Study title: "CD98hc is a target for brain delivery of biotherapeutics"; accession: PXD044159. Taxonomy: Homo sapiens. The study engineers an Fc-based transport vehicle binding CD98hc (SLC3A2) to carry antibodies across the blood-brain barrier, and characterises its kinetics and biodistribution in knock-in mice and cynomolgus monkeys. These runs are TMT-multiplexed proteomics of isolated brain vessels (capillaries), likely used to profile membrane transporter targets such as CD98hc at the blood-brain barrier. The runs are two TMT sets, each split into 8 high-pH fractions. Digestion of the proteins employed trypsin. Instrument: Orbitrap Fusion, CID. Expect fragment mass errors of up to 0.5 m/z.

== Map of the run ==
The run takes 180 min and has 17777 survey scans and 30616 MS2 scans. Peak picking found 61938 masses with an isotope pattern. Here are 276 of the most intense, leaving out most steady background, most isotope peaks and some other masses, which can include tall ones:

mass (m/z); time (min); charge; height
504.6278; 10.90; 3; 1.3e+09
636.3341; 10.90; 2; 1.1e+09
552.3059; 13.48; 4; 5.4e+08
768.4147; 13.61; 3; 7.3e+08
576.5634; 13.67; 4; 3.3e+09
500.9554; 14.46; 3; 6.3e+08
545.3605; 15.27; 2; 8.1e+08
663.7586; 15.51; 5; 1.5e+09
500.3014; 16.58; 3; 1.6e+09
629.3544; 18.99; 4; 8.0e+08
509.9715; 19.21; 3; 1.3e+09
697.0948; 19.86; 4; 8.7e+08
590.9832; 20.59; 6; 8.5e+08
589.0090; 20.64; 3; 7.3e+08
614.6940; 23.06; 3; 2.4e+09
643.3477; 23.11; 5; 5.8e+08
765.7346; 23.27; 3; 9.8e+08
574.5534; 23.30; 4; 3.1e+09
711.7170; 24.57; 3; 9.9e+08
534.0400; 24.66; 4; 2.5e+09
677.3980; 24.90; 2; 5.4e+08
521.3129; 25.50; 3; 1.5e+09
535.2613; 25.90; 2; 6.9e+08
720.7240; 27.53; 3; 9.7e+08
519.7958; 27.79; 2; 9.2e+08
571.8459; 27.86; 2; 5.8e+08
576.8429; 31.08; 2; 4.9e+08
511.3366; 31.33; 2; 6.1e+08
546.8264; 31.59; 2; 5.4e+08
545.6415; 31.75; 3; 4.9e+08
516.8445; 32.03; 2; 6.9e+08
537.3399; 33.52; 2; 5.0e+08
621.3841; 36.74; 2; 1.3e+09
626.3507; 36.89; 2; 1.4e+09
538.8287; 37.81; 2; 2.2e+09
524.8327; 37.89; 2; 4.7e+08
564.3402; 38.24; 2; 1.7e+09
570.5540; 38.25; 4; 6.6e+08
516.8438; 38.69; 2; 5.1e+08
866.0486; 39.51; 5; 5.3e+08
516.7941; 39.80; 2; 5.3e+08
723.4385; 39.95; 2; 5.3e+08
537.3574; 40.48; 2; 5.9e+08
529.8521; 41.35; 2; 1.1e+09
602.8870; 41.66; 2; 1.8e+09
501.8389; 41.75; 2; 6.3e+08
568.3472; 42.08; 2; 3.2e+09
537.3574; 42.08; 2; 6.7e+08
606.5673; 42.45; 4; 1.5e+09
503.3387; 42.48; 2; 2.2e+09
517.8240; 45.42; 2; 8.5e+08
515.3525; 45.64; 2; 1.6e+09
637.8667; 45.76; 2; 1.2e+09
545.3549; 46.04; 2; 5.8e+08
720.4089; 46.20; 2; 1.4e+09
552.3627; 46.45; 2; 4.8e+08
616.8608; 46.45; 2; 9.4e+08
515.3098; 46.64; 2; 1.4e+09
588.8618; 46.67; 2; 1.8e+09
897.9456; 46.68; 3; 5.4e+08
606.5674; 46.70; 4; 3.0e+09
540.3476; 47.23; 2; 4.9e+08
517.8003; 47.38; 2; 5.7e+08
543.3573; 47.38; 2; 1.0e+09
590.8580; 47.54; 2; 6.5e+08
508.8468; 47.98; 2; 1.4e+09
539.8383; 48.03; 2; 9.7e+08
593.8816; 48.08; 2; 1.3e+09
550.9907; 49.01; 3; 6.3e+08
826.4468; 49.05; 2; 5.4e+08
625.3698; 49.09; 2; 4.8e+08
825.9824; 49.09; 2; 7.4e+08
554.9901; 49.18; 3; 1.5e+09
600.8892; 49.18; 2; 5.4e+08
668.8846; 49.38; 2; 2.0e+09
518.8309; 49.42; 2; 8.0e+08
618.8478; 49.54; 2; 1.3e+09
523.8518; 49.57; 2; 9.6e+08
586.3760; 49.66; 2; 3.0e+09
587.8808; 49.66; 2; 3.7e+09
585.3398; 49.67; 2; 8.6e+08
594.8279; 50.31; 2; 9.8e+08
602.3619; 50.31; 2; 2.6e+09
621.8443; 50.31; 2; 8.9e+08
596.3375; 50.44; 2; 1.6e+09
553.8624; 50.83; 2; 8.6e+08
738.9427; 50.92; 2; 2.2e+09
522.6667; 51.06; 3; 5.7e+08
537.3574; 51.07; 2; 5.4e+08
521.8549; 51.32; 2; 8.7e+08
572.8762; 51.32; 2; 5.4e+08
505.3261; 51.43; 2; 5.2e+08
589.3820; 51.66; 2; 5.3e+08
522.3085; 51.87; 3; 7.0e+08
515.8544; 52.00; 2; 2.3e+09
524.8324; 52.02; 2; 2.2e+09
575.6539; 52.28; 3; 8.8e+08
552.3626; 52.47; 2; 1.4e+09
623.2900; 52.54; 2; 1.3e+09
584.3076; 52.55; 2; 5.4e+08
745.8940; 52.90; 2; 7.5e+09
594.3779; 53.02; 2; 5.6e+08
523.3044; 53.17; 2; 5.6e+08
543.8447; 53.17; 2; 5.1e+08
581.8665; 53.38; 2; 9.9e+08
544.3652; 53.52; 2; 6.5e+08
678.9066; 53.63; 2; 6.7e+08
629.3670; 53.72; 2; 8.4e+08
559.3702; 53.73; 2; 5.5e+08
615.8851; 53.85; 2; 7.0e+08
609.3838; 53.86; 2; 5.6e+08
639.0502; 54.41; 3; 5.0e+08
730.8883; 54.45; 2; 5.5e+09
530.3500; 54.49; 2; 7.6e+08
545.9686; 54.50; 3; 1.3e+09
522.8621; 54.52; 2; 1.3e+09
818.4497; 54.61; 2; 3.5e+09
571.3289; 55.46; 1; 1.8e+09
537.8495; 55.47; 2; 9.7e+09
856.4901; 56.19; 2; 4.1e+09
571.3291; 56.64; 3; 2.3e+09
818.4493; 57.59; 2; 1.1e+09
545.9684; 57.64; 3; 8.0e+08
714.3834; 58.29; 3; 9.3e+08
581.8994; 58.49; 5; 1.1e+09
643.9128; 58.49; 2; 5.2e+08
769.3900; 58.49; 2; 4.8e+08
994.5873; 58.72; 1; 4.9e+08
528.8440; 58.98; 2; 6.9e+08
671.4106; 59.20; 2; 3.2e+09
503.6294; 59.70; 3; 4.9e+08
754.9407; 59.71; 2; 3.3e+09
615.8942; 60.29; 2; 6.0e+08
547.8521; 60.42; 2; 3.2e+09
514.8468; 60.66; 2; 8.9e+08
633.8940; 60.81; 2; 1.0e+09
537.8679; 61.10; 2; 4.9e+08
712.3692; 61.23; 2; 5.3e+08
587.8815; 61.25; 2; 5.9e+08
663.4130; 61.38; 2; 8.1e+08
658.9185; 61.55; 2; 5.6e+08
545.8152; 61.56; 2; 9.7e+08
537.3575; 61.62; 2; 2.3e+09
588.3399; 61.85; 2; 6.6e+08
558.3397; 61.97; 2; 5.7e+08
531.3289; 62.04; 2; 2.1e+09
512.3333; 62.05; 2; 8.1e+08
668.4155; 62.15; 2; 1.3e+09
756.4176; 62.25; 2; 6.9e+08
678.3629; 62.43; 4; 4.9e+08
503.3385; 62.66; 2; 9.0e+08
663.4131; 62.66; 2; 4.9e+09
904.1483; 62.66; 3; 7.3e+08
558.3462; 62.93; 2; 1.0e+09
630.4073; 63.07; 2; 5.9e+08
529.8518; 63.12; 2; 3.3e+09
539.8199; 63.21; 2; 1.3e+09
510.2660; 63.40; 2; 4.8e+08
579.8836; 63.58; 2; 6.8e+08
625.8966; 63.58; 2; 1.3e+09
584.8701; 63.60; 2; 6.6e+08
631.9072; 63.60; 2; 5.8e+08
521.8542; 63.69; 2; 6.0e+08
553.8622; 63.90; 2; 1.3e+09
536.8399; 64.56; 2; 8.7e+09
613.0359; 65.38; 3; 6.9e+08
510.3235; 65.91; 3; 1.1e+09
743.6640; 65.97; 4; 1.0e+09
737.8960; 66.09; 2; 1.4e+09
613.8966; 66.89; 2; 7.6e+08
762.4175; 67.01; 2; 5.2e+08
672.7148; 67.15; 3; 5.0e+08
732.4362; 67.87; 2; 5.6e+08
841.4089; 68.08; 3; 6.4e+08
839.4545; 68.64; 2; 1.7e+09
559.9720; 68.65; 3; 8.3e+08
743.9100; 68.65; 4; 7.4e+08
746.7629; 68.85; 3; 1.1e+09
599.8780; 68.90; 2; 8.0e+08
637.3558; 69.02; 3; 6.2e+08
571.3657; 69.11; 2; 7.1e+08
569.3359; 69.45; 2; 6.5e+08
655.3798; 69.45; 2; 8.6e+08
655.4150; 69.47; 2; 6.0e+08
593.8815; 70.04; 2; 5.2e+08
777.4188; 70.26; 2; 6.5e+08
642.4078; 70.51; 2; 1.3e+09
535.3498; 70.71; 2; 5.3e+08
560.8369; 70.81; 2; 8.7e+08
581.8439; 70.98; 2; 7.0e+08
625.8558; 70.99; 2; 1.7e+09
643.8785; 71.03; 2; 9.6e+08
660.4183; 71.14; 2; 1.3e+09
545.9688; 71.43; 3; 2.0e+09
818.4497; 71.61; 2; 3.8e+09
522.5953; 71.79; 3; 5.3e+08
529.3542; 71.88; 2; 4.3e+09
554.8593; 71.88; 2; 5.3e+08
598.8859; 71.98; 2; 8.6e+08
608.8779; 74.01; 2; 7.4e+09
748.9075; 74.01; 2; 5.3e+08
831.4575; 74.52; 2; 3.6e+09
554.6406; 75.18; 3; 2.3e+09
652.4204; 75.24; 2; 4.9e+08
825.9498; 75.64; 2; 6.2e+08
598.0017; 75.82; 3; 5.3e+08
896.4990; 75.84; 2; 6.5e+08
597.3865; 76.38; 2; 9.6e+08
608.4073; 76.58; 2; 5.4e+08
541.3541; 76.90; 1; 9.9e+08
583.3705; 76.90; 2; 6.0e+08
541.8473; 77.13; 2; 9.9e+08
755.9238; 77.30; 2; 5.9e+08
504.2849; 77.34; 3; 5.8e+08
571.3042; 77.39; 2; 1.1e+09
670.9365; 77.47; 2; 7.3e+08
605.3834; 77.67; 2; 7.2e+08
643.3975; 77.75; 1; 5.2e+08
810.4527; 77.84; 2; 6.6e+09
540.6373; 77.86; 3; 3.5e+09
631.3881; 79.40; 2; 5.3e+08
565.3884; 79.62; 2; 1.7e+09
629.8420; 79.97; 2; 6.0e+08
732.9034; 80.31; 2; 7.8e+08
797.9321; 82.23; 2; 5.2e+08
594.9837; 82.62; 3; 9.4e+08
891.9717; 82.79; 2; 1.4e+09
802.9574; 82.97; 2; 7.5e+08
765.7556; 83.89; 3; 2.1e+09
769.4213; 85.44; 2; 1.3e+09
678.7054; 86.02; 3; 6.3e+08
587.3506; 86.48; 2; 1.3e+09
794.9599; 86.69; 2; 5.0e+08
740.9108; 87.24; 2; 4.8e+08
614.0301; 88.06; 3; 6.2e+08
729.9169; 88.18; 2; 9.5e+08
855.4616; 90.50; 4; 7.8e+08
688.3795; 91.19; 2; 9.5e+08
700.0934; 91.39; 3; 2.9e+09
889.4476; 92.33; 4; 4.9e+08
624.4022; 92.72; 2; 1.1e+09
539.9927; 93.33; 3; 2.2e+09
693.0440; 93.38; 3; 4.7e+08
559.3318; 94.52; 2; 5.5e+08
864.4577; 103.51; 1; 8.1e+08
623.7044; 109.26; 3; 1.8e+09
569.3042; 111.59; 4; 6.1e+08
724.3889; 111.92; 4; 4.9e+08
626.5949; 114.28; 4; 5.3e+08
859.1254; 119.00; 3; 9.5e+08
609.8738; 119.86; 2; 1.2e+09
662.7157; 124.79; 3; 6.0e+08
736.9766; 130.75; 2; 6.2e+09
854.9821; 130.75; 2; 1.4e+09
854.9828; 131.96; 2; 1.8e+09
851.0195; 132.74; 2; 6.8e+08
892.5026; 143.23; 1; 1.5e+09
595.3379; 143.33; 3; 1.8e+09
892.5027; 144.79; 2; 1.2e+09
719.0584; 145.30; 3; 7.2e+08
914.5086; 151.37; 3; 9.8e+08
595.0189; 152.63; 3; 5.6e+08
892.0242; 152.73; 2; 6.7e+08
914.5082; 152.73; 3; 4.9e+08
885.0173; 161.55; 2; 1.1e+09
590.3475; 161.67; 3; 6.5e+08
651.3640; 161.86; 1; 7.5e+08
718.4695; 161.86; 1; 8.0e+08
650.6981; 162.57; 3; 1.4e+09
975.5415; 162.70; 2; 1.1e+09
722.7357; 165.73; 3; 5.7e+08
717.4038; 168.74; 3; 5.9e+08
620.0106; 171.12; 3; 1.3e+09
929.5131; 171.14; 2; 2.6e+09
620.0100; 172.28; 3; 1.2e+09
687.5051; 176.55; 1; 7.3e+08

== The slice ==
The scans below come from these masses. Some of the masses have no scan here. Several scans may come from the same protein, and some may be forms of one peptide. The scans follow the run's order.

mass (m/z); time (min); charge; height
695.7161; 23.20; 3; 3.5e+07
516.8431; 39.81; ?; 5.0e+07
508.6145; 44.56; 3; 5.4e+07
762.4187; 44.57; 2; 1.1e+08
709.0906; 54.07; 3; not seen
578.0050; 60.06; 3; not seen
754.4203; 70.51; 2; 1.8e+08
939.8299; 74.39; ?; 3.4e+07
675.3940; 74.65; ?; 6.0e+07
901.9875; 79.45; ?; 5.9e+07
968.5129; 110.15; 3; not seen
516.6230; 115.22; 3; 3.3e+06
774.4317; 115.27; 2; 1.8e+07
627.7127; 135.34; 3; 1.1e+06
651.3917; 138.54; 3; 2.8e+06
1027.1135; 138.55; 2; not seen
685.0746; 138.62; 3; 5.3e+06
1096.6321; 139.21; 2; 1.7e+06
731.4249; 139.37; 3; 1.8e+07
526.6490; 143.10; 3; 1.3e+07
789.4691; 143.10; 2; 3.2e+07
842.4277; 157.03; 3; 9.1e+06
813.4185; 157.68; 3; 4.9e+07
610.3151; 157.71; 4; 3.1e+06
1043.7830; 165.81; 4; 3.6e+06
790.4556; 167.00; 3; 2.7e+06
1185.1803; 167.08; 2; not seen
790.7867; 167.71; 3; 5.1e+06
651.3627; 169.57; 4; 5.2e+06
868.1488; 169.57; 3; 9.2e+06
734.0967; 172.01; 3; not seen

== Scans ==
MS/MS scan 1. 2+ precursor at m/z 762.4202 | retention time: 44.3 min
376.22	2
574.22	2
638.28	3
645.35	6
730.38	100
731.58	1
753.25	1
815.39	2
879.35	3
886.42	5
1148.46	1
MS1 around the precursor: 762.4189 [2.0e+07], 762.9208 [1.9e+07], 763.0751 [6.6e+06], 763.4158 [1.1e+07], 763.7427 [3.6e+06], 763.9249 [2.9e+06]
Identified fragments: 376.22 y1 +K(tmt), 645.35 y4 +P(ox)GV, 886.42 y7 +P(ox)GA, 638.28 b4, 879.35 b7 +P(ox)GA, 1148.46 b10 +P(ox)GV
Suggested sequence: (tmt)-GFGM(ox)P(ox)GAP(ox)GVK(tmt)
Certainty: weak, 40%
Other possibilities: none

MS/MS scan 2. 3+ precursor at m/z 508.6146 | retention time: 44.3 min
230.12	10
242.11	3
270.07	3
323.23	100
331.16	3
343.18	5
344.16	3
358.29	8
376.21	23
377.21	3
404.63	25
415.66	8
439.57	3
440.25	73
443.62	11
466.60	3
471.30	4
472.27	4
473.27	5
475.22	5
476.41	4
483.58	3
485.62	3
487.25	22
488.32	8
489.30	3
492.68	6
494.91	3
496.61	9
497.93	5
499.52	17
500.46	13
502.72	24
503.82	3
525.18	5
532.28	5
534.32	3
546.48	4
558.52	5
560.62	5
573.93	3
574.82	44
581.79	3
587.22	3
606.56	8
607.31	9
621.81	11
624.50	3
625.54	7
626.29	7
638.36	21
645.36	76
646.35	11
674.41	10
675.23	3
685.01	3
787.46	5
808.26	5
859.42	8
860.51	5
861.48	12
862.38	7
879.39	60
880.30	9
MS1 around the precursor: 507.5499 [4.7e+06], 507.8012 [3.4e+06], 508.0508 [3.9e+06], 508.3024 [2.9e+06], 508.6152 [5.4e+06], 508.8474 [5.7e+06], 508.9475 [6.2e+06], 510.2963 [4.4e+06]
Identified fragments: 376.21 y1 +K(tmt), 475.22 y2 +V, 532.28 y3 +G, 645.36 y4 +P(ox), 323.23 y4++, 443.62 y7++ +P(ox)GA, 638.36 b4, 808.26 b6 +P(ox)G, 404.63 b6++, 879.39 b7 +A, 440.25 b7++, 496.61 b8++ +P(ox), 574.82 b10++ +GV, 473.27 b3-H2O, 861.48 b7-H2O, 502.72 parent-H2O+++, 377.21 y1 13C, 646.35 y4 13C, 862.38 b7-H2O 13C, 880.30 b7 13C
Suggested sequence: (tmt)-GFGM(ox)P(ox)GAP(ox)GVK(tmt)
Certainty: moderate, 75%
Other possibilities: none

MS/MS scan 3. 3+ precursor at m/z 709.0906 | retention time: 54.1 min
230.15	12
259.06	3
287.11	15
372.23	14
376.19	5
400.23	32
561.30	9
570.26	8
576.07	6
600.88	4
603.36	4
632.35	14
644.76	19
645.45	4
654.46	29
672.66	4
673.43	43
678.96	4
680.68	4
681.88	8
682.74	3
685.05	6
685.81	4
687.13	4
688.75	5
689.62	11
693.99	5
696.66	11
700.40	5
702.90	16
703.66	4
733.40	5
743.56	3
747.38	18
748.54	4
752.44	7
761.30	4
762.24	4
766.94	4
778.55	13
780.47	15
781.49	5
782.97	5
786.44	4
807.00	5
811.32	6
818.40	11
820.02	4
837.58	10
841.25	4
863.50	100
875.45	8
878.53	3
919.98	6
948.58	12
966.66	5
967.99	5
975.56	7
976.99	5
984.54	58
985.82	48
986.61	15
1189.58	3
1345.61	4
Identified fragments: 376.19 y1 +K(tmt), 561.30 y3 +GQ, 632.35 y4 +A, 761.30 y5 +E, 818.40 y6 +G, 644.76 y8++ +P(ox)K(tmt), 1345.61 y9 +G, 673.43 y9++, 778.55 y11++ +PI, 807.00 y12++ +G, 863.50 y13++ +P(ox), 919.98 y14++ +L, 287.11 b1 +(tmt)-G, 400.23 b2 +L, 570.26 b4 +P(ox)G, 780.47 b6 +PI, 837.58 b7 +G, 654.46 b9++ +P(ox)K(tmt), 747.38 b11++ +GE, 782.97 b12++ +A, 875.45 b14++ +GQ, 259.06 a1, 372.23 a2, 752.44 a6, 781.49 b6 13C
Suggested sequence: (tmt)-GLP(ox)GPIGP(ox)K(tmt)GEAGQK(tmt)
Certainty: strong, 90%
Other possibilities: none

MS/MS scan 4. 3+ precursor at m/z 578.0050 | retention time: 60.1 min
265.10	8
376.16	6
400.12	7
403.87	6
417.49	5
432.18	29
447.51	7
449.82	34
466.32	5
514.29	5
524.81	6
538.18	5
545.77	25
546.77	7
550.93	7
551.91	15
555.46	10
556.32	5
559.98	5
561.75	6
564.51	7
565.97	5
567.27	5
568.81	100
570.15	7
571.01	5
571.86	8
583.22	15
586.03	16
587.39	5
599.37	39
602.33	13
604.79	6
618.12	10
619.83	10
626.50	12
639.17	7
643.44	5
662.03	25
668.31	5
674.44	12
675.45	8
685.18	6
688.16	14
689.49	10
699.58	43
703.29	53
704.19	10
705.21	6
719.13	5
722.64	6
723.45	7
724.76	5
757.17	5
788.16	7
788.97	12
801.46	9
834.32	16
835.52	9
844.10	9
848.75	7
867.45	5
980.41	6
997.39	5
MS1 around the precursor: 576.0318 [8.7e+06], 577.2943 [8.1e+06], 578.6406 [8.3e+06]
Identified fragments: 376.16 y1 +K(tmt), 801.46 y5, 449.82 y6++ +P, 997.39 y7 +V, 834.32 b4, 466.32 b5++ +P, 643.44 b8++ +PEQ, 835.52 b4 13C
Suggested sequence: (tmt)-RWYVPPEQAK(tmt)
Certainty: strong, 90%
Other possibilities: none

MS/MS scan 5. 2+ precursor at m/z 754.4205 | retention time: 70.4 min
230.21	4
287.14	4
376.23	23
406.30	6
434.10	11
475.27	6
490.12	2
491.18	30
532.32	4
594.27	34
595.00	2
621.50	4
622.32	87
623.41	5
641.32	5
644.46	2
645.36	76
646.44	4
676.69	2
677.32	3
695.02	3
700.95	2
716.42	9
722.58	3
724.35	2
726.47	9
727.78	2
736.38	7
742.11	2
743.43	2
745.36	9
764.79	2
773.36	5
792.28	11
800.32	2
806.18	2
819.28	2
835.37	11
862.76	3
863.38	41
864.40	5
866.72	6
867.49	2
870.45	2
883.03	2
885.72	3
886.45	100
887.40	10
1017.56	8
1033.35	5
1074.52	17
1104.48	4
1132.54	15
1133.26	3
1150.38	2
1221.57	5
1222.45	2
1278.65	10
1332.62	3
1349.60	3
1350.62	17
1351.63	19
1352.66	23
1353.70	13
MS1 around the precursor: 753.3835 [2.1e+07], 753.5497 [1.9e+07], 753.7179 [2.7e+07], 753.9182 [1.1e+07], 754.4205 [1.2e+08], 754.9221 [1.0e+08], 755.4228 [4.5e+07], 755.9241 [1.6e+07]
Identified fragments: 376.23 y1 +K(tmt), 475.27 y2 +V, 532.32 y3 +G, 645.36 y4 +P(ox), 716.42 y5 +A, 773.36 y6 +G, 886.45 y7 +P(ox), 1017.56 y8 +M, 1074.52 y9 +G, 1221.57 y10 +F, 287.14 b1 +(tmt)-G, 434.10 b2 +F, 491.18 b3 +G, 622.32 b4 +M, 792.28 b6 +P(ox)G, 863.38 b7 +A, 1033.35 b9 +P(ox)G, 1132.54 b10 +V, 406.30 a2, 594.27 a4, 835.37 a7, 1104.48 a10, 745.36 parent-H2O++, 623.41 b4 13C, 646.44 y4 13C, 864.40 b7 13C, 887.40 y7 13C, 1222.45 y10 13C
Suggested sequence: (tmt)-GFGMP(ox)GAP(ox)GVK(tmt)
Certainty: strong, 90%
Other possibilities: none

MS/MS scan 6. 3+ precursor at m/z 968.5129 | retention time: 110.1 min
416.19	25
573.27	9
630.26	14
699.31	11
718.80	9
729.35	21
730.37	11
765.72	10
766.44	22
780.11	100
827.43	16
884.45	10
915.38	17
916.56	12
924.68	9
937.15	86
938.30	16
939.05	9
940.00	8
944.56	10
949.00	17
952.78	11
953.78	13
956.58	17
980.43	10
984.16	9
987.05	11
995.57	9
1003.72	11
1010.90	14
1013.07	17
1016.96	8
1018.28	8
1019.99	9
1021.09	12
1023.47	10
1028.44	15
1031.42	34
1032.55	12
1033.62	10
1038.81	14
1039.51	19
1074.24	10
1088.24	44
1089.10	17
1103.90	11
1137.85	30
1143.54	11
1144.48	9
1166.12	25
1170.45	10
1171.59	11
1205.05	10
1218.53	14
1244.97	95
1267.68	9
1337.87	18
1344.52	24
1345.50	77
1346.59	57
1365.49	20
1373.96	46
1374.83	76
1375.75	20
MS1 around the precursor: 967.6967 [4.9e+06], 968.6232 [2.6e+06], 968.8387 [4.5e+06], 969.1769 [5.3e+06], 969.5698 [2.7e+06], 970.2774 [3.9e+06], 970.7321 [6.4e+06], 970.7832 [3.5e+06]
Identified fragments: 573.27 y5, 630.26 y6 +G, 729.35 y7 +V, 915.38 y9 +GE, 1028.44 y10 +L, 1345.50 y13 +P(ox)GF, 937.15 y16++ +P(ox)GK(tmt), 1039.51 y18++ +GF, 1244.97 y22++, 416.19 b2 +(tmt)-GE, 699.31 b5 +P(ox)GL, 827.43 b6 +Q, 884.45 b7 +G, 1031.42 b8 +F, 780.11 b11++ +P(ox)GK(tmt), 1023.47 b16++, 1088.24 b17++ +E, 1137.85 b18++ +V, 1166.12 b19++ +G, 1365.49 b23++, 730.37 y7 13C, 916.56 y9 13C, 1032.55 b8 13C, 1346.59 y13 13C
Suggested sequence: (tmt)-GEP(ox)GLQGFP(ox)GK(tmt)P(ox)GFLGEVGPP(ox)GMR
Certainty: moderate, 65%
Other possibilities: (tmt)-GEP(ox)GLQGFP(ox)GK(tmt)P(ox)GFLGEVGPPGM(ox)R - very weak, 5%
Same sequence; the site is what is uncertain.

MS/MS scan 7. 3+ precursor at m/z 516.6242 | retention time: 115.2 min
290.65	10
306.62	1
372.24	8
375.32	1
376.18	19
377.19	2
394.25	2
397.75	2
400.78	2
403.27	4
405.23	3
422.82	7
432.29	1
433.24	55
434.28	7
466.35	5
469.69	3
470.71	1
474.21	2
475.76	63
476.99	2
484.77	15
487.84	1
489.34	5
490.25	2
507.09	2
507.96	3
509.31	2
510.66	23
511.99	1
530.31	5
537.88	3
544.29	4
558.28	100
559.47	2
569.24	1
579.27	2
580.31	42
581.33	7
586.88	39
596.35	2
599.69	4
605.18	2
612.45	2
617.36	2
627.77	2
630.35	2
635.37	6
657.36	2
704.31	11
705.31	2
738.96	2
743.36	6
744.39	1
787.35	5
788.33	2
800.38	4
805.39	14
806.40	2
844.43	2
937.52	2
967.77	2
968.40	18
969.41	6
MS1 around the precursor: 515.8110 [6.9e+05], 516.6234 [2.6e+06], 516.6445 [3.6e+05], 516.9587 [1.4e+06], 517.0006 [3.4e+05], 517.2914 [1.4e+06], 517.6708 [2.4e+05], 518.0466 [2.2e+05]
Identified fragments: 376.18 y1 +K(tmt), 433.24 y2 +G, 580.31 y3 +F, 290.65 y3++, 743.36 y4 +Y, 372.24 y4++, 422.82 y5++ +T, 605.18 b3 +(tmt)-M(ox)DL, 704.31 b4 +V, 805.39 b5 +T, 403.27 b5++, 968.40 b6 +Y, 484.77 b6++, 558.28 b7++ +F, 586.88 b8++ +G, 787.35 b5-H2O, 394.25 b5-H2O++, 475.76 b6-H2O++, 510.66 parent-H2O+++, 434.28 y2 13C, 581.33 y3 13C, 705.31 b4 13C, 744.39 y4 13C, 788.33 b5-H2O 13C, 806.40 b5 13C, 969.41 b6 13C
Suggested sequence: (tmt)-M(ox)DLVTYFGK(tmt)
Certainty: very strong, 99%
Other possibilities: none

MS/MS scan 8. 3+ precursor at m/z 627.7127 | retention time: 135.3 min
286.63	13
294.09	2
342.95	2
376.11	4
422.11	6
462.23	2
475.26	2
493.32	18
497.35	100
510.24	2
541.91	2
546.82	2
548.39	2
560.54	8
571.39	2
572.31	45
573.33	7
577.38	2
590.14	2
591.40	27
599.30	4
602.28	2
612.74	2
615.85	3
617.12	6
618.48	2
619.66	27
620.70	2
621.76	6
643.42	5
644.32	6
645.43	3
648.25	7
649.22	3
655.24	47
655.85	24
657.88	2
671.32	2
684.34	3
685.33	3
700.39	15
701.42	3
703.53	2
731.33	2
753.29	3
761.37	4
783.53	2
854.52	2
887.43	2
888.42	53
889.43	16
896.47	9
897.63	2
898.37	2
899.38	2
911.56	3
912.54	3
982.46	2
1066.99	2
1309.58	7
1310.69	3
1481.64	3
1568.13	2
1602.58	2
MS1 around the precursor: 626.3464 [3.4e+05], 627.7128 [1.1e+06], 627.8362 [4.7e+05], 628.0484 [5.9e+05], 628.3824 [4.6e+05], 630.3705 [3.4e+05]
Identified fragments: 376.11 y1 +K(tmt), 475.26 y2 +V, 572.31 y3 +P, 286.63 y3++, 643.42 y4 +A, 700.39 y5 +G, 896.47 y7 +PV, 497.35 y8++ +P, 644.32 b4, 888.42 b6 +PF, 493.32 b7++ +P, 591.40 b9++ +PV, 1309.58 b11 +GA, 655.85 b11++, 619.66 b10++ or y10++, 621.76 parent-H2O+++, 645.43 b4 13C, 701.42 y5 13C, 889.43 b6 13C, 897.63 y7 13C, 1310.69 b11 13C
Suggested sequence: (tmt)-ELTAPFPPVGAPVK(tmt)
Certainty: very strong, 99%
Other possibilities: none

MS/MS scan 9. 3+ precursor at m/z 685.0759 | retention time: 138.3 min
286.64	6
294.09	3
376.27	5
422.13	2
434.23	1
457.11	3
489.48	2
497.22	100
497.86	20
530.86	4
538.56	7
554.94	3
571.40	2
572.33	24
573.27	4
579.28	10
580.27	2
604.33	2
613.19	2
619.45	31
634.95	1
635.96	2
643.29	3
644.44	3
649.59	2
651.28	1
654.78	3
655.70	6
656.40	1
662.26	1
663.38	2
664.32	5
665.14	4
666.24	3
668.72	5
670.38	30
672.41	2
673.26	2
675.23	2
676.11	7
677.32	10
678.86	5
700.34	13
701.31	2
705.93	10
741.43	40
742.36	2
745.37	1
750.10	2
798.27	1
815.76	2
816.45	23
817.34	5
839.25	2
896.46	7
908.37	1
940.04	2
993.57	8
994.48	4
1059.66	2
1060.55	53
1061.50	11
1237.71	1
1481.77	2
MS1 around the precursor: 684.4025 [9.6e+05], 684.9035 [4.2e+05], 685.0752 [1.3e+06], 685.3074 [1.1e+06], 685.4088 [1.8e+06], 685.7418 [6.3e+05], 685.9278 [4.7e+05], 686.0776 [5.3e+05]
Compared with scan 8, this peptide measures about 172.09 Da heavier. Recurring here: that scan's y1, y3, y3++, y4, y5, y7 and y8++. Moved by the same mass, divided by the ion's charge: scan 8's b4 to 816.45 (b6 here), b6 to 1060.55 (b8 here), b7++ to 579.28 (b9++ here), b9++ to 677.32 (b11++ here), b11 to 1481.77 (b13 here).
Identified fragments: 376.27 y1 +K(tmt), 572.33 y3 +PV, 286.64 y3++, 643.29 y4 +A, 700.34 y5 +G, 896.46 y7 +PV, 993.57 y8 +P, 497.22 y8++, 1237.71 y10 +PF, 619.45 y10++, 654.78 y11++ +A, 745.37 b5, 816.45 b6 +A, 1060.55 b8 +PF, 530.86 b8++, 579.28 b9++ +P, 677.32 b11++ +PV, 1481.77 b13 +GA, 741.43 b13++, 573.27 y3 13C, 701.31 y5 13C, 817.34 b6 13C, 994.48 y8 13C, 1061.50 b8 13C
Suggested sequence: (tmt)-TAELTAPFPPVGAPVK(tmt)
Certainty: very strong, 99%
Other possibilities: none

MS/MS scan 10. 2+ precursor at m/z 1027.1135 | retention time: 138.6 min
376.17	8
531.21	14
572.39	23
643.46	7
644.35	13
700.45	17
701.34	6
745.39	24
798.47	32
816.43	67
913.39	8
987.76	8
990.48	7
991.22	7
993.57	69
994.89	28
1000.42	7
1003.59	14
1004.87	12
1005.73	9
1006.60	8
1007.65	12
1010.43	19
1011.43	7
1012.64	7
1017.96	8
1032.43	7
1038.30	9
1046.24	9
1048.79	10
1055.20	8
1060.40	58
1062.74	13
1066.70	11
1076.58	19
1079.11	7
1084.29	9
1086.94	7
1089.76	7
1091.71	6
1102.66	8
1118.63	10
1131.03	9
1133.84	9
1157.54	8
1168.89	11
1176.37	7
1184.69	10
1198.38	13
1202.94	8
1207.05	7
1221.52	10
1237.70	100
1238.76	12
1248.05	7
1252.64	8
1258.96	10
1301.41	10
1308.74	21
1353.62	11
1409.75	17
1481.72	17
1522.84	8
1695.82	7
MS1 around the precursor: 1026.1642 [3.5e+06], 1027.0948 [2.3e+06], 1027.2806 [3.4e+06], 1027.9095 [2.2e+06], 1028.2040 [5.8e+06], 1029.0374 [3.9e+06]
Same neutral mass as scan 9, at another charge and at about the same time. The peaks in common include that scan's b8, b13, y1, y3, y4, y5, y8 and y10.
Identified fragments: 376.17 y1 +K(tmt), 572.39 y3 +PV, 643.46 y4 +A, 700.45 y5 +G, 993.57 y8 +PPV, 1237.70 y10 +PF, 1308.74 y11 +A, 1409.75 y12 +T, 1522.84 y13 +L, 531.21 b3 +(tmt)-TAE, 644.35 b4 +L, 745.39 b5 +T, 816.43 b6 +A, 913.39 b7 +P, 1060.40 b8 +F, 1157.54 b9 +P, 1353.62 b11 +PV, 1481.72 b13 +GA, 798.47 b6-H2O, 1017.96 parent-H2O++, 701.34 y5 13C, 1238.76 y10 13C
Suggested sequence: (tmt)-TAELTAPFPPVGAPVK(tmt)
Certainty: very strong, 99%
Other possibilities: none

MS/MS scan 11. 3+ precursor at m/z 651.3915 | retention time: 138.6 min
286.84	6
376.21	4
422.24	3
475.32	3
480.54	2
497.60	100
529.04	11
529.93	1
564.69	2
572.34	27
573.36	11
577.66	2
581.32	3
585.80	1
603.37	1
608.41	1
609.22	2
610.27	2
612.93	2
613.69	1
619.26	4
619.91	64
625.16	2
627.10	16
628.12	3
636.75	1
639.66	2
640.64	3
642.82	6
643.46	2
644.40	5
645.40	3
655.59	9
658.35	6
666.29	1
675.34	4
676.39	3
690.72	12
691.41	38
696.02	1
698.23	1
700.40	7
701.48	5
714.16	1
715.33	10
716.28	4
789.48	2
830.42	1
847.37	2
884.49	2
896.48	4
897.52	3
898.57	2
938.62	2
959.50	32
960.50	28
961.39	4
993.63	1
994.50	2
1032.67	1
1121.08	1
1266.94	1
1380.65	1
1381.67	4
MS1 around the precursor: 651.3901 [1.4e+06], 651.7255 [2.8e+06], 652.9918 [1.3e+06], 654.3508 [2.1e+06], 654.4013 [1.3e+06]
Against scan 8, this peptide measures about 71.04 Da heavier. Shared peaks include scan 8's y1, y2, y3, y3++, y4, y5, y7 and y8++. Shifted by that mass, divided by the ion's charge: that scan's b4 to 715.33 (b5 here), b6 to 959.50 (b7 here), b7++ to 529.04 (b8++ here), b9++ to 627.10 (b10++ here).
Identified fragments: 376.21 y1 +K(tmt), 475.32 y2 +V, 572.34 y3 +P, 286.84 y3++, 643.46 y4 +A, 700.40 y5 +G, 896.48 y7 +PV, 993.63 y8 +P, 497.60 y8++, 619.26 y10++ +PF, 644.40 b4, 715.33 b5 +A, 959.50 b7 +PF, 529.04 b8++ +P, 627.10 b10++ +PV, 655.59 b11++ +G, 690.72 b12++ +A, 573.36 y3 13C, 716.28 b5 13C
Suggested sequence: (tmt)-AELTAPFPPVGAPVK(tmt)
Certainty: very strong, 99%
Other possibilities: none

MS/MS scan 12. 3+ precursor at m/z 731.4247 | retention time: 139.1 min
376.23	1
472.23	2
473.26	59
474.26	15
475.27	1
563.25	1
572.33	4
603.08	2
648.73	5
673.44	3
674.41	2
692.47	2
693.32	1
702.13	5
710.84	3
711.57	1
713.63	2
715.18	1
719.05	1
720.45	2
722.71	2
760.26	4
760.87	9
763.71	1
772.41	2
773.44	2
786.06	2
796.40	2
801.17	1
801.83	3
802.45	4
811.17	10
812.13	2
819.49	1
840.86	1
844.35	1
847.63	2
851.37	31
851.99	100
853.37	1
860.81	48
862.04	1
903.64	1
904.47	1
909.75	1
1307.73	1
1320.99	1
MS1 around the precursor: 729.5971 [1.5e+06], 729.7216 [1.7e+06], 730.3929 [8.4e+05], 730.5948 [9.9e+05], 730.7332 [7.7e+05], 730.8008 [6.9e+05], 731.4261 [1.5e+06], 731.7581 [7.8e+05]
Identified fragments: 473.26 y2 +PK(tmt), 572.33 y3 +V, 673.44 y4 +T, 772.41 y5 +V, 710.84 b12++, 760.87 b13++ +V, 811.17 b14++ +T, 860.81 b15++ +V, 851.37 b15-H2O++, 474.26 y2 13C
Suggested sequence: (tmt)-ITFTPSSGIASEVTVPK(tmt)
Certainty: very strong, 99%
Other possibilities: none

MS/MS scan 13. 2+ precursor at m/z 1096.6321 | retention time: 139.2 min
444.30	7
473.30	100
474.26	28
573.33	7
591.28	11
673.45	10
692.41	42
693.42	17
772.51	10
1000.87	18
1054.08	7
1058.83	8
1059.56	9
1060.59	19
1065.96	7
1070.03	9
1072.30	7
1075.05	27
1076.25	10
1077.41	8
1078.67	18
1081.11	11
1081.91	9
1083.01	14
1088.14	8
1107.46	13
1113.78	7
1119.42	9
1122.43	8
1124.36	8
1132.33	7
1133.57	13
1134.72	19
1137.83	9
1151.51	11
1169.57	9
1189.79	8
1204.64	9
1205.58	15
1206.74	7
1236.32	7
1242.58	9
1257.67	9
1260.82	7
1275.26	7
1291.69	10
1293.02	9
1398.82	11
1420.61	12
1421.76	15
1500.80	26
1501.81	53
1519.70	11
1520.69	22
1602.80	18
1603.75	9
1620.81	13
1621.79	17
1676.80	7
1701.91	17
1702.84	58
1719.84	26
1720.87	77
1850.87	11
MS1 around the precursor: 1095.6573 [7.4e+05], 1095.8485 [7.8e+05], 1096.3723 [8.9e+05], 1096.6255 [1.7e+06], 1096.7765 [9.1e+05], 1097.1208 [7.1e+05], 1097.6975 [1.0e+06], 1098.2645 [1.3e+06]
Same neutral mass as scan 12, at another charge and at about the same time. Shared peaks include that scan's y2, y4 and y5.
Identified fragments: 473.30 y2 +PK(tmt), 673.45 y4 +TV, 772.51 y5 +V, 1059.56 y8 +ASE, 1500.80 y13, 444.30 b2 +(tmt)-IT, 591.28 b3 +F, 692.41 b4 +T, 1133.57 b9, 1204.64 b10 +A, 1291.69 b11 +S, 1420.61 b12 +E, 1519.70 b13 +V, 1620.81 b14 +T, 1719.84 b15 +V, 573.33 b3-H2O, 1501.81 b13-H2O, 1602.80 b14-H2O, 1701.91 b15-H2O, 1702.84 b15-NH3, 474.26 y2 13C, 693.42 b4 13C, 1603.75 b14-H2O 13C
Suggested sequence: (tmt)-ITFTPSSGIASEVTVPK(tmt)
Certainty: very strong, 99%
Other possibilities: none

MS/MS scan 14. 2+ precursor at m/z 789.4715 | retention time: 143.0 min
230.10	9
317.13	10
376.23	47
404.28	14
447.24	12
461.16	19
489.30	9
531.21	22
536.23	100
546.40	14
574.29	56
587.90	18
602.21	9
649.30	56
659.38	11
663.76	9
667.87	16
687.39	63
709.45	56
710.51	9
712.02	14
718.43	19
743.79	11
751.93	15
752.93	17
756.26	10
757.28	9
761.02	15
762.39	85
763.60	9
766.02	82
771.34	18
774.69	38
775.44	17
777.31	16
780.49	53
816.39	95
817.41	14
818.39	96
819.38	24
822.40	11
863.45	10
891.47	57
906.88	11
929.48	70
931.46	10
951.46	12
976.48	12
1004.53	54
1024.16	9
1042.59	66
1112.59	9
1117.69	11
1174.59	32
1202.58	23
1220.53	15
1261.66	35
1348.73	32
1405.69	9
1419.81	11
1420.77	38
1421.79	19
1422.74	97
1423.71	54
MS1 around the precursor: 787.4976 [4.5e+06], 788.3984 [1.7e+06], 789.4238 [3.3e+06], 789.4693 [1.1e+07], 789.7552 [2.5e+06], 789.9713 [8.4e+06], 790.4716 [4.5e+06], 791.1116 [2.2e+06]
Identified fragments: 376.23 y1 +K(tmt), 536.23 y2 +C(cam), 649.30 y3 +I, 762.39 y4 +L, 891.47 y5 +E, 1004.53 y6 +L, 1117.69 y7 +L, 1174.59 y8 +G, 587.90 y8++, 1261.66 y9 +S, 317.13 b1 +(tmt)-S, 404.28 b2 +S, 461.16 b3 +G, 574.29 b4 +L, 687.39 b5 +L, 816.39 b6 +E, 929.48 b7 +L, 1042.59 b8 +I, 1202.58 b9 +C(cam), 659.38 a5, 780.49 parent-H2O++, 817.41 b6 13C
Suggested sequence: (tmt)-SSGLLELIC(cam)K(tmt)
Certainty: very strong, 99%
Other possibilities: none

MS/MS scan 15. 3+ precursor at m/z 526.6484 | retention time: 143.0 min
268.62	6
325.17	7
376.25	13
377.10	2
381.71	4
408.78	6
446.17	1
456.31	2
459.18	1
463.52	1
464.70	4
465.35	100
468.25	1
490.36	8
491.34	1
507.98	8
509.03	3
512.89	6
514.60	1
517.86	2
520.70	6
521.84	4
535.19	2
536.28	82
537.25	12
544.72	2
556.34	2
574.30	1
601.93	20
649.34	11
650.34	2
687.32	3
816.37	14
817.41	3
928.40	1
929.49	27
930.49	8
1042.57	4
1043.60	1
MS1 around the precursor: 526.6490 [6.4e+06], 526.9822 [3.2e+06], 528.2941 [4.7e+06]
Same neutral mass as scan 14, at another charge and at about the same time. Shared peaks include that scan's b4, b5, b6, b7, b8, y1, y2 and y3.
Identified fragments: 376.25 y1 +K(tmt), 536.28 y2 +C(cam), 268.62 y2++, 649.34 y3 +I, 325.17 y3++, 381.71 y4++ +L, 574.30 b4, 687.32 b5 +L, 816.37 b6 +E, 408.78 b6++, 929.49 b7 +L, 465.35 b7++, 1042.57 b8 +I, 601.93 b9++ +C(cam), 556.34 b4-H2O, 456.31 b7-H2O++, 512.89 b8-H2O++, 520.70 parent-H2O+++, 377.10 y1 13C, 537.25 y2 13C, 650.34 y3 13C, 817.41 b6 13C, 930.49 b7 13C, 1043.60 b8 13C
Suggested sequence: (tmt)-SSGLLELIC(cam)K(tmt)
Certainty: very strong, 99%
Other possibilities: none

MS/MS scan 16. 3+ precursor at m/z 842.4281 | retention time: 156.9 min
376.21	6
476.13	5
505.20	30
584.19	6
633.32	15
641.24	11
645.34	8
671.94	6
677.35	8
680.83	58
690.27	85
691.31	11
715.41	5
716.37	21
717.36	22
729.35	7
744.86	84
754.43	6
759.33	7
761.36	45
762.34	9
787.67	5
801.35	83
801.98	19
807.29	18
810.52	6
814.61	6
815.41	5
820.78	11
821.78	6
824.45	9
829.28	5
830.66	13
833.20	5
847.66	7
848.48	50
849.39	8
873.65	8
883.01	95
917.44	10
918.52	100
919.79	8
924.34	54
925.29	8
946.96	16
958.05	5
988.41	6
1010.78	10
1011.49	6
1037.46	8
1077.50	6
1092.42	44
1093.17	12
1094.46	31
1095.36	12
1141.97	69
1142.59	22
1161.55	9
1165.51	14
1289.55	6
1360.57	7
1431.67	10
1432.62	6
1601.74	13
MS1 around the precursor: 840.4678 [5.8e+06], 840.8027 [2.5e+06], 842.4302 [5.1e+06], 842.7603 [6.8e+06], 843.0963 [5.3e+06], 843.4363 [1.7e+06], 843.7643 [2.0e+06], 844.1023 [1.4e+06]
Identified fragments: 505.20 y4, 633.32 y5 +Q, 690.27 y6 +G, 761.36 y7 +A, 924.34 y8 +Y, 1037.46 y9 +L, 1094.46 y10 +G, 1165.51 y11 +A, 476.13 b2 +(tmt)-VF, 717.36 b4 +LQ, 848.48 b5 +M, 1161.55 b8 +PSE, 1289.55 b9 +Q, 645.34 b9++, 1360.57 b10 +A, 680.83 b10++, 1431.67 b11 +A, 716.37 b11++, 744.86 b12++ +G, 1601.74 b13 +L, 801.35 b13++, 883.01 b14++ +Y, 918.52 b15++ +A, 946.96 b16++ +G, 1010.78 b17++ +Q, 1092.42 b18++ +Y, 1141.97 b19++ +V, 1077.50 y10-NH3, 671.94 b10-H2O++, 917.44 a6, 691.31 y6 13C, 762.34 y7 13C, 849.39 b5 13C, 925.29 y8 13C, 1095.36 y10 13C, 1432.62 b11 13C
Suggested sequence: (tmt)-VFLQMPSEQAAGLYAGQYVHS
Certainty: very strong, 99%
Other possibilities: none

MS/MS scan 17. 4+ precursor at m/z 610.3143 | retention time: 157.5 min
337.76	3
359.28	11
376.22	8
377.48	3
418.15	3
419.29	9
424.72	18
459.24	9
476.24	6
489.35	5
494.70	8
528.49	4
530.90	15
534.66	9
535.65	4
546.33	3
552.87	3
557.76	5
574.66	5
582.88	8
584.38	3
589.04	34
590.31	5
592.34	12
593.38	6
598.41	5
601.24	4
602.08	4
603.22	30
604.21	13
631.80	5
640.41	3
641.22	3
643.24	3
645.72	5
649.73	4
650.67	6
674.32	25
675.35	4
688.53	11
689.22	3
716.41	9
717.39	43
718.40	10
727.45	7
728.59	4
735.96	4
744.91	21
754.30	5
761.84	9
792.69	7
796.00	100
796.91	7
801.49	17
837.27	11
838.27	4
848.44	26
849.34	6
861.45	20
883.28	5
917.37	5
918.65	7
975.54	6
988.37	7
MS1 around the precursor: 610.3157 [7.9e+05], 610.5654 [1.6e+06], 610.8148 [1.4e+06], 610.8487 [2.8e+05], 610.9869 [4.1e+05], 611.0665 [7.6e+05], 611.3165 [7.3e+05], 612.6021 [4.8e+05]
Compared with scan 16, this peptide measures about 87.03 Da lighter. The peaks in common include scan 16's b2, b4, b5, b11++, b12++ and b13++. Moved by the same mass: scan 16's y4 to 418.15 (y3 here), y5 to 546.33 (y4 here), y6 to 603.22 (y5 here), y7 to 674.32 (y6 here), y8 to 837.27 (y7 here).
Identified fragments: 418.15 y3 +YVH, 546.33 y4 +Q, 603.22 y5 +G, 674.32 y6 +A, 837.27 y7 +Y, 419.29 y7++, 796.00 y15++, 861.45 y16++ +M, 476.24 b2 +(tmt)-VF, 717.39 b4 +LQ, 359.28 b4++, 848.44 b5 +M, 424.72 b5++, 716.41 b11++, 744.91 b12++ +G, 801.49 b13++ +L, 604.21 y5 13C, 675.35 y6 13C, 718.40 b4 13C, 838.27 y7 13C, 849.34 b5 13C
Suggested sequence: (tmt)-VFLQMPSEQAAGLYAGQYVH
Certainty: strong, 90%
Other possibilities: none

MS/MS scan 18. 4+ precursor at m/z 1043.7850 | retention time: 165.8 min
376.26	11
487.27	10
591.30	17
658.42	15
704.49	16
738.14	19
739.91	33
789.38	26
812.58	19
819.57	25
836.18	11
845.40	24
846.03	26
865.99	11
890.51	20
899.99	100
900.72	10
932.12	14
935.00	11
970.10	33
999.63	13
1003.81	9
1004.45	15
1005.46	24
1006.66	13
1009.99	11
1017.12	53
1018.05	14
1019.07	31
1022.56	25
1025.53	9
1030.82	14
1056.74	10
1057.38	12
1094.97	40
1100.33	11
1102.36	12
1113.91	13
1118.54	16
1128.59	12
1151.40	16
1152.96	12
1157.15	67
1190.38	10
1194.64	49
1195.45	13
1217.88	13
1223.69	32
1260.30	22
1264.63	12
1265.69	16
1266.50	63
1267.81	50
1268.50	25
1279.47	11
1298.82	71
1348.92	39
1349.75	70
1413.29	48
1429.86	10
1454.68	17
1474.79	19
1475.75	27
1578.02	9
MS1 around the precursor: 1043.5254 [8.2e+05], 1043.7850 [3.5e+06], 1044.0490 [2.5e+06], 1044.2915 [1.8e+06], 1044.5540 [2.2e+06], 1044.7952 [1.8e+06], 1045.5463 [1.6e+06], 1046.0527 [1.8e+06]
Identified fragments: 376.26 y1 +K(tmt), 591.30 y3 +SQ, 704.49 y4 +L, 890.51 y6 +GE, 1005.46 y7 +N(deam), 1118.54 y8 +L, 1265.69 y9 +F, 1475.75 y11 +PI, 812.58 b20+++, 1267.81 b21++ +V, 1348.92 b22++ +Y, 899.99 b22+++, 1454.68 b24++ +PI, 970.10 b24+++, 1019.07 b25+++ +F, 1056.74 b26+++ +L, 1094.97 b27+++ +N(deam), 1157.15 b29+++ +GE, 1194.64 b30+++ +L, 1223.69 b31+++ +S, 1266.50 b32+++ +Q, 487.27 y2-NH3, 789.38 b5-H2O, 1264.63 b9-NH3, 1006.66 y7 13C
Suggested sequence: (tmt)-VFPHPQDC(cam)AQHLMNGDTLSGVYPIFLN(deam)GELSQK(tmt)
Certainty: weak, 45%
Other possibilities: (tmt)-VFPHPQDC(cam)AQHLMNGDTLSGVYPIFLNGELSQK(tmt) via the M+1 peak - very weak, 25%; (tmt)-VFPHPQDC(cam)AQHLMN(deam)GDTLSGVYPIFLNGELSQK(tmt) - very weak, 15%
A deamidated peptide is hard to tell from a heavier isotope of the unmodified one.

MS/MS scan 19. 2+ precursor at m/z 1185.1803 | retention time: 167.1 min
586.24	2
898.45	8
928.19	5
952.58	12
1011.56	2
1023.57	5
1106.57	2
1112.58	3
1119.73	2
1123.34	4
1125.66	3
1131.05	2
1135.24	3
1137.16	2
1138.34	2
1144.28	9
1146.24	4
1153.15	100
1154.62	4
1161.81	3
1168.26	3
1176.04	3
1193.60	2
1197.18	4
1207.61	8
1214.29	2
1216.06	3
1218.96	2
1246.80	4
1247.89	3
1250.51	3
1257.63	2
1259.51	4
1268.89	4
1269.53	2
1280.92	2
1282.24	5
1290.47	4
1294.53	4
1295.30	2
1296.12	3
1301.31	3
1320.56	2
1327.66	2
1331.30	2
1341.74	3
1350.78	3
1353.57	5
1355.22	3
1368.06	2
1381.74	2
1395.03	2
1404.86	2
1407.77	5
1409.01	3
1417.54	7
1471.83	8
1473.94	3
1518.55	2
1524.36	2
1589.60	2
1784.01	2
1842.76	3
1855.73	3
Identified fragments: 586.24 y5, 952.58 y9, 1023.57 y10 +A, 1257.63 y12 +SM(ox), 1471.83 y14 +LT, 898.45 b6, 1011.56 b7 +L, 1112.58 b8 +T, 1784.01 b15, 1341.74 y13-NH3
Suggested sequence: (tmt)-LALQQDLTSM(ox)APGLVIQAVR
Certainty: strong, 90%
Other possibilities: none

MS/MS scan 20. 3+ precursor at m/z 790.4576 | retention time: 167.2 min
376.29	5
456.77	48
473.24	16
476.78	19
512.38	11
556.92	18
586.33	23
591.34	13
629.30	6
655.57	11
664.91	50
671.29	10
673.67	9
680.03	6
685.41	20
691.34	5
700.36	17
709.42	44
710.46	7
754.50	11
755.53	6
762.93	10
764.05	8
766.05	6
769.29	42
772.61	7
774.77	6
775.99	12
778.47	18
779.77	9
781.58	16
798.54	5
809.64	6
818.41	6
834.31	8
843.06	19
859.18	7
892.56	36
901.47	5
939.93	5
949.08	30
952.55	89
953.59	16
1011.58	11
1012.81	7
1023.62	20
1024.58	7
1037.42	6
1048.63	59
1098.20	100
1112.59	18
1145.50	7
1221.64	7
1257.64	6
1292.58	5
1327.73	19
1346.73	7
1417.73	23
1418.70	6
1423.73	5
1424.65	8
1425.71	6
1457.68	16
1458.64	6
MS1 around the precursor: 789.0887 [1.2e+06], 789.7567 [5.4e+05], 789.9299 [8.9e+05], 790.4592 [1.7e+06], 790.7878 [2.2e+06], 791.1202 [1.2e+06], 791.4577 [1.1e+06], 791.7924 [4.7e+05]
Same neutral mass as scan 19, at another charge and at about the same time. Shared peaks include that scan's b7, b8, y5, y9, y10 and y12.
Identified fragments: 473.24 y4, 586.33 y5 +I, 685.41 y6 +V, 798.54 y7 +L, 952.55 y9 +PG, 476.78 y9++, 1023.62 y10 +A, 512.38 y10++, 1257.64 y12 +SM(ox), 629.30 y12++, 680.03 y13++ +T, 1011.58 b7, 1112.59 b8 +T, 556.92 b8++, 1346.73 b10 +SM(ox), 673.67 b10++, 1417.73 b11 +A, 709.42 b11++, 843.06 b14++ +PGL, 892.56 b15++ +V, 949.08 b16++ +I, 1048.63 b18++ +QA, 1098.20 b19++ +V, 664.91 b10-H2O++, 700.36 b11-H2O++, 671.29 y13-NH3++ or y13-H2O++, 953.59 y9 13C, 1024.58 y10 13C, 1418.70 b11 13C
Suggested sequence: (tmt)-LALQQDLTSM(ox)APGLVIQAVR
Certainty: strong, 90%
Other possibilities: none

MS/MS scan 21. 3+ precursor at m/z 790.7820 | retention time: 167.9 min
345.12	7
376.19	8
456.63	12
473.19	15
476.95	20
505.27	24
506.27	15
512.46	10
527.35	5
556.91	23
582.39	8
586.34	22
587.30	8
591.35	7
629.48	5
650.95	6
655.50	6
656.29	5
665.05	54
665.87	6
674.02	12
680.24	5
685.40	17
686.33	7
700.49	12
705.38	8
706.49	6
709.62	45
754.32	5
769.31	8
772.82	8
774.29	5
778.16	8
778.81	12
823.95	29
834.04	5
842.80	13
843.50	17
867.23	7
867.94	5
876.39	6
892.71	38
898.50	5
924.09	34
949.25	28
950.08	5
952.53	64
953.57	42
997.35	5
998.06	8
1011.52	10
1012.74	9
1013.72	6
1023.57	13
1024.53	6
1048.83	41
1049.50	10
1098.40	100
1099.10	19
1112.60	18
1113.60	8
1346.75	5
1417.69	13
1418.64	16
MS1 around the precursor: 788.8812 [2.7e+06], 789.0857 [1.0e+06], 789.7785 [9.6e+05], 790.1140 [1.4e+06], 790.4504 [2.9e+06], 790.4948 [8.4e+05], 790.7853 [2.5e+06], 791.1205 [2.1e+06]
Identified fragments: 345.12 y3 +AVR, 473.19 y4 +Q, 586.34 y5 +I, 685.40 y6 +V, 952.53 y9 +PGL, 476.95 y9++, 1023.57 y10 +A, 512.46 y10++, 629.48 y12++ +SM(ox), 527.35 b3 +(tmt)-LAL, 655.50 b4 +Q, 898.50 b6 +QD, 1011.52 b7 +L, 1112.60 b8 +T, 556.91 b8++, 1346.75 b10 +SM(ox), 674.02 b10++, 1417.69 b11 +A, 709.62 b11++, 842.80 b14++ +PGL, 892.71 b15++ +V, 949.25 b16++ +I, 1048.83 b18++ +QA, 1098.40 b19++ +V, 665.05 b10-H2O++, 700.49 b11-H2O++, 834.04 b14-H2O++, 587.30 y5 13C, 686.33 y6 13C, 953.57 y9 13C, 1024.53 y10 13C, 1113.60 b8 13C
Suggested sequence: (tmt)-LALQQDLTSM(ox)APGLVIQAVR via the M+1 peak
Certainty: strong, 85%
Other possibilities: none

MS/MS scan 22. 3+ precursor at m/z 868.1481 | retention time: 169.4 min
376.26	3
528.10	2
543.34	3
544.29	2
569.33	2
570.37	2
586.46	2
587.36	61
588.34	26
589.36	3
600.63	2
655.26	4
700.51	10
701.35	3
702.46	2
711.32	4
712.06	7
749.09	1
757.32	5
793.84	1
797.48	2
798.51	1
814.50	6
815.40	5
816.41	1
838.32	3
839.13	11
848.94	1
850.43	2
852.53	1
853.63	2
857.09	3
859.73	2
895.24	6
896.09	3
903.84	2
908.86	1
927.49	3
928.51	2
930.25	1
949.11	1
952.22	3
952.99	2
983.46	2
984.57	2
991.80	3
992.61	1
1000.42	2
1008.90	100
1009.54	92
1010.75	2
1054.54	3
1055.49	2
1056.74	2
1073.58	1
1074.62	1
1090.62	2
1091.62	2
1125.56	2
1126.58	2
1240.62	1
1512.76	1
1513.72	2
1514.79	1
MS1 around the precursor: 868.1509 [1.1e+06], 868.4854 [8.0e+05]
Identified fragments: 376.26 y1 +K(tmt), 587.36 y3 +PN, 814.50 y5 +NI, 927.49 y6 +L, 1090.62 y7 +Y, 543.34 b3 +(tmt)-LTV, 983.46 b7, 1054.54 b8 +A, 1125.56 b9 +A, 1512.76 b12 +NC(cam)I, 838.32 b13++ +Y, 895.24 b14++ +L, 952.22 b15++ +N, 1008.90 b16++ +I, 570.37 y3-NH3, 797.48 y5-NH3, 700.51 y4 or b11++, 588.34 y3 13C, 798.51 y5-NH3 13C, 1055.49 b8 13C, 1126.58 b9 13C
Suggested sequence: (tmt)-LTVPDDIAANC(cam)IYLNIPNK(tmt)
Certainty: very strong, 99%
Other possibilities: none

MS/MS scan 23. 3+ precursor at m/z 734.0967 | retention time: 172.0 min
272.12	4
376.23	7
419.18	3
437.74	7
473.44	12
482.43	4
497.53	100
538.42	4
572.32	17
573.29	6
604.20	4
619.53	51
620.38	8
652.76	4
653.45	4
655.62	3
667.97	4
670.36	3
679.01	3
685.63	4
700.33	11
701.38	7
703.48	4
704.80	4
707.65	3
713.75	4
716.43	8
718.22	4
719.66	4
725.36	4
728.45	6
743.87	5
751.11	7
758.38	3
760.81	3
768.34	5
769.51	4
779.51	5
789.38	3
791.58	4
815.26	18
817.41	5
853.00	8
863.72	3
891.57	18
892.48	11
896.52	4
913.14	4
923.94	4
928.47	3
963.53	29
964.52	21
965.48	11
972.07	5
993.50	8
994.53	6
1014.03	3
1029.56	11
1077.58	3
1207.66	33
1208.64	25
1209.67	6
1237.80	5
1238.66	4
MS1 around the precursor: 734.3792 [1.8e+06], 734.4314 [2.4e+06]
Against scan 10, this peptide measures about 147.06 Da heavier. Recurring here: scan 10's y1, y3, y5, y8 and y10. Moved by the same mass: scan 10's b6 to 963.53 (b7 here), b8 to 1207.66 (b9 here).
Identified fragments: 376.23 y1 +K(tmt), 572.32 y3 +PV, 700.33 y5 +GA, 896.52 y7 +PV, 993.50 y8 +P, 497.53 y8++, 1237.80 y10 +PF, 619.53 y10++, 963.53 b7, 1207.66 b9 +PF, 779.51 b13++, 815.26 b14++ +A, 573.29 y3 13C, 964.52 b7 13C, 1208.64 b9 13C, 1238.66 y10 13C
Suggested sequence: (tmt)-FTAELTAPFPPVGAPVK(tmt)
Certainty: very strong, 99%
Other possibilities: none

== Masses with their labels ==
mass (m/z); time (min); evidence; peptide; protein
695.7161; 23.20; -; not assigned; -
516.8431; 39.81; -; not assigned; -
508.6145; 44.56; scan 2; (tmt)-GFGM(ox)P(ox)GAP(ox)GVK(tmt) (uncertain); COL8A1, if the peptide is right
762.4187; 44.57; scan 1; (tmt)-GFGM(ox)P(ox)GAP(ox)GVK(tmt) (only a guess); COL8A1, if the peptide is right
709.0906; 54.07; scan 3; (tmt)-GLP(ox)GPIGP(ox)K(tmt)GEAGQK(tmt); COL8A1
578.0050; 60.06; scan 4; (tmt)-RWYVPPEQAK(tmt); AGFG1
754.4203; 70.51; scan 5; (tmt)-GFGMP(ox)GAP(ox)GVK(tmt); COL8A1
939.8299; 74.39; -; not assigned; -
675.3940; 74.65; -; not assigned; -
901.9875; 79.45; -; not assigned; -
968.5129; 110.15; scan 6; (tmt)-GEP(ox)GLQGFP(ox)GK(tmt)P(ox)GFLGEVGPP(ox)GMR (uncertain); COL8A1, if the peptide is right
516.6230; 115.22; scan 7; (tmt)-M(ox)DLVTYFGK(tmt); CNP
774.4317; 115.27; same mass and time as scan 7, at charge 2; (tmt)-M(ox)DLVTYFGK(tmt); CNP
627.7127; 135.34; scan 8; (tmt)-ELTAPFPPVGAPVK(tmt); COL8A1
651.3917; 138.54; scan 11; (tmt)-AELTAPFPPVGAPVK(tmt); COL8A1
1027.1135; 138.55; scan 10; (tmt)-TAELTAPFPPVGAPVK(tmt); COL8A1
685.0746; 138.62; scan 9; (tmt)-TAELTAPFPPVGAPVK(tmt); COL8A1
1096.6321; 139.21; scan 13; (tmt)-ITFTPSSGIASEVTVPK(tmt); TNR
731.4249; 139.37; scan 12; (tmt)-ITFTPSSGIASEVTVPK(tmt); TNR
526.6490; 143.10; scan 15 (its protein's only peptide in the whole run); (tmt)-SSGLLELIC(cam)K(tmt); CALHM5 (rests on one peptide)
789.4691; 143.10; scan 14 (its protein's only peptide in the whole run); (tmt)-SSGLLELIC(cam)K(tmt); CALHM5 (rests on one peptide)
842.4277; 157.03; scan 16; (tmt)-VFLQMPSEQAAGLYAGQYVHS; COL8A1
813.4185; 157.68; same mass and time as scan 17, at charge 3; (tmt)-VFLQMPSEQAAGLYAGQYVH; COL8A1
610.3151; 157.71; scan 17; (tmt)-VFLQMPSEQAAGLYAGQYVH; COL8A1
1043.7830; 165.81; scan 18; (tmt)-VFPHPQDC(cam)AQHLMNGDTLSGVYPIFLN(deam)GELSQK(tmt) (uncertain); TNR
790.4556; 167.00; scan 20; (tmt)-LALQQDLTSM(ox)APGLVIQAVR; ERLIN2
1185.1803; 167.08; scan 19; (tmt)-LALQQDLTSM(ox)APGLVIQAVR; ERLIN2
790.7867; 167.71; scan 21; (tmt)-LALQQDLTSM(ox)APGLVIQAVR via the M+1 peak; ERLIN2
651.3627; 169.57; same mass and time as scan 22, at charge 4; (tmt)-LTVPDDIAANC(cam)IYLNIPNK(tmt); DDAH1
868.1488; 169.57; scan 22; (tmt)-LTVPDDIAANC(cam)IYLNIPNK(tmt); DDAH1
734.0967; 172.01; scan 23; (tmt)-FTAELTAPFPPVGAPVK(tmt); COL8A1

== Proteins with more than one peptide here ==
- Scans 3, 5, 8, 9, 10, 11, 16, 17 and 23: 8 peptides of Collagen alpha-1(VIII) chain (COL8A1, P27658). These scans cover residues 244-254, 453-467, 618-634 and 714-734 of its 744 residues. Scans 1, 2 and 6 may belong here too.
- Scans 12, 13 and 18: 2 peptides of Tenascin-R (TNR, Q92752). These scans cover residues 718-734 and 1131-1163 of its 1358 residues.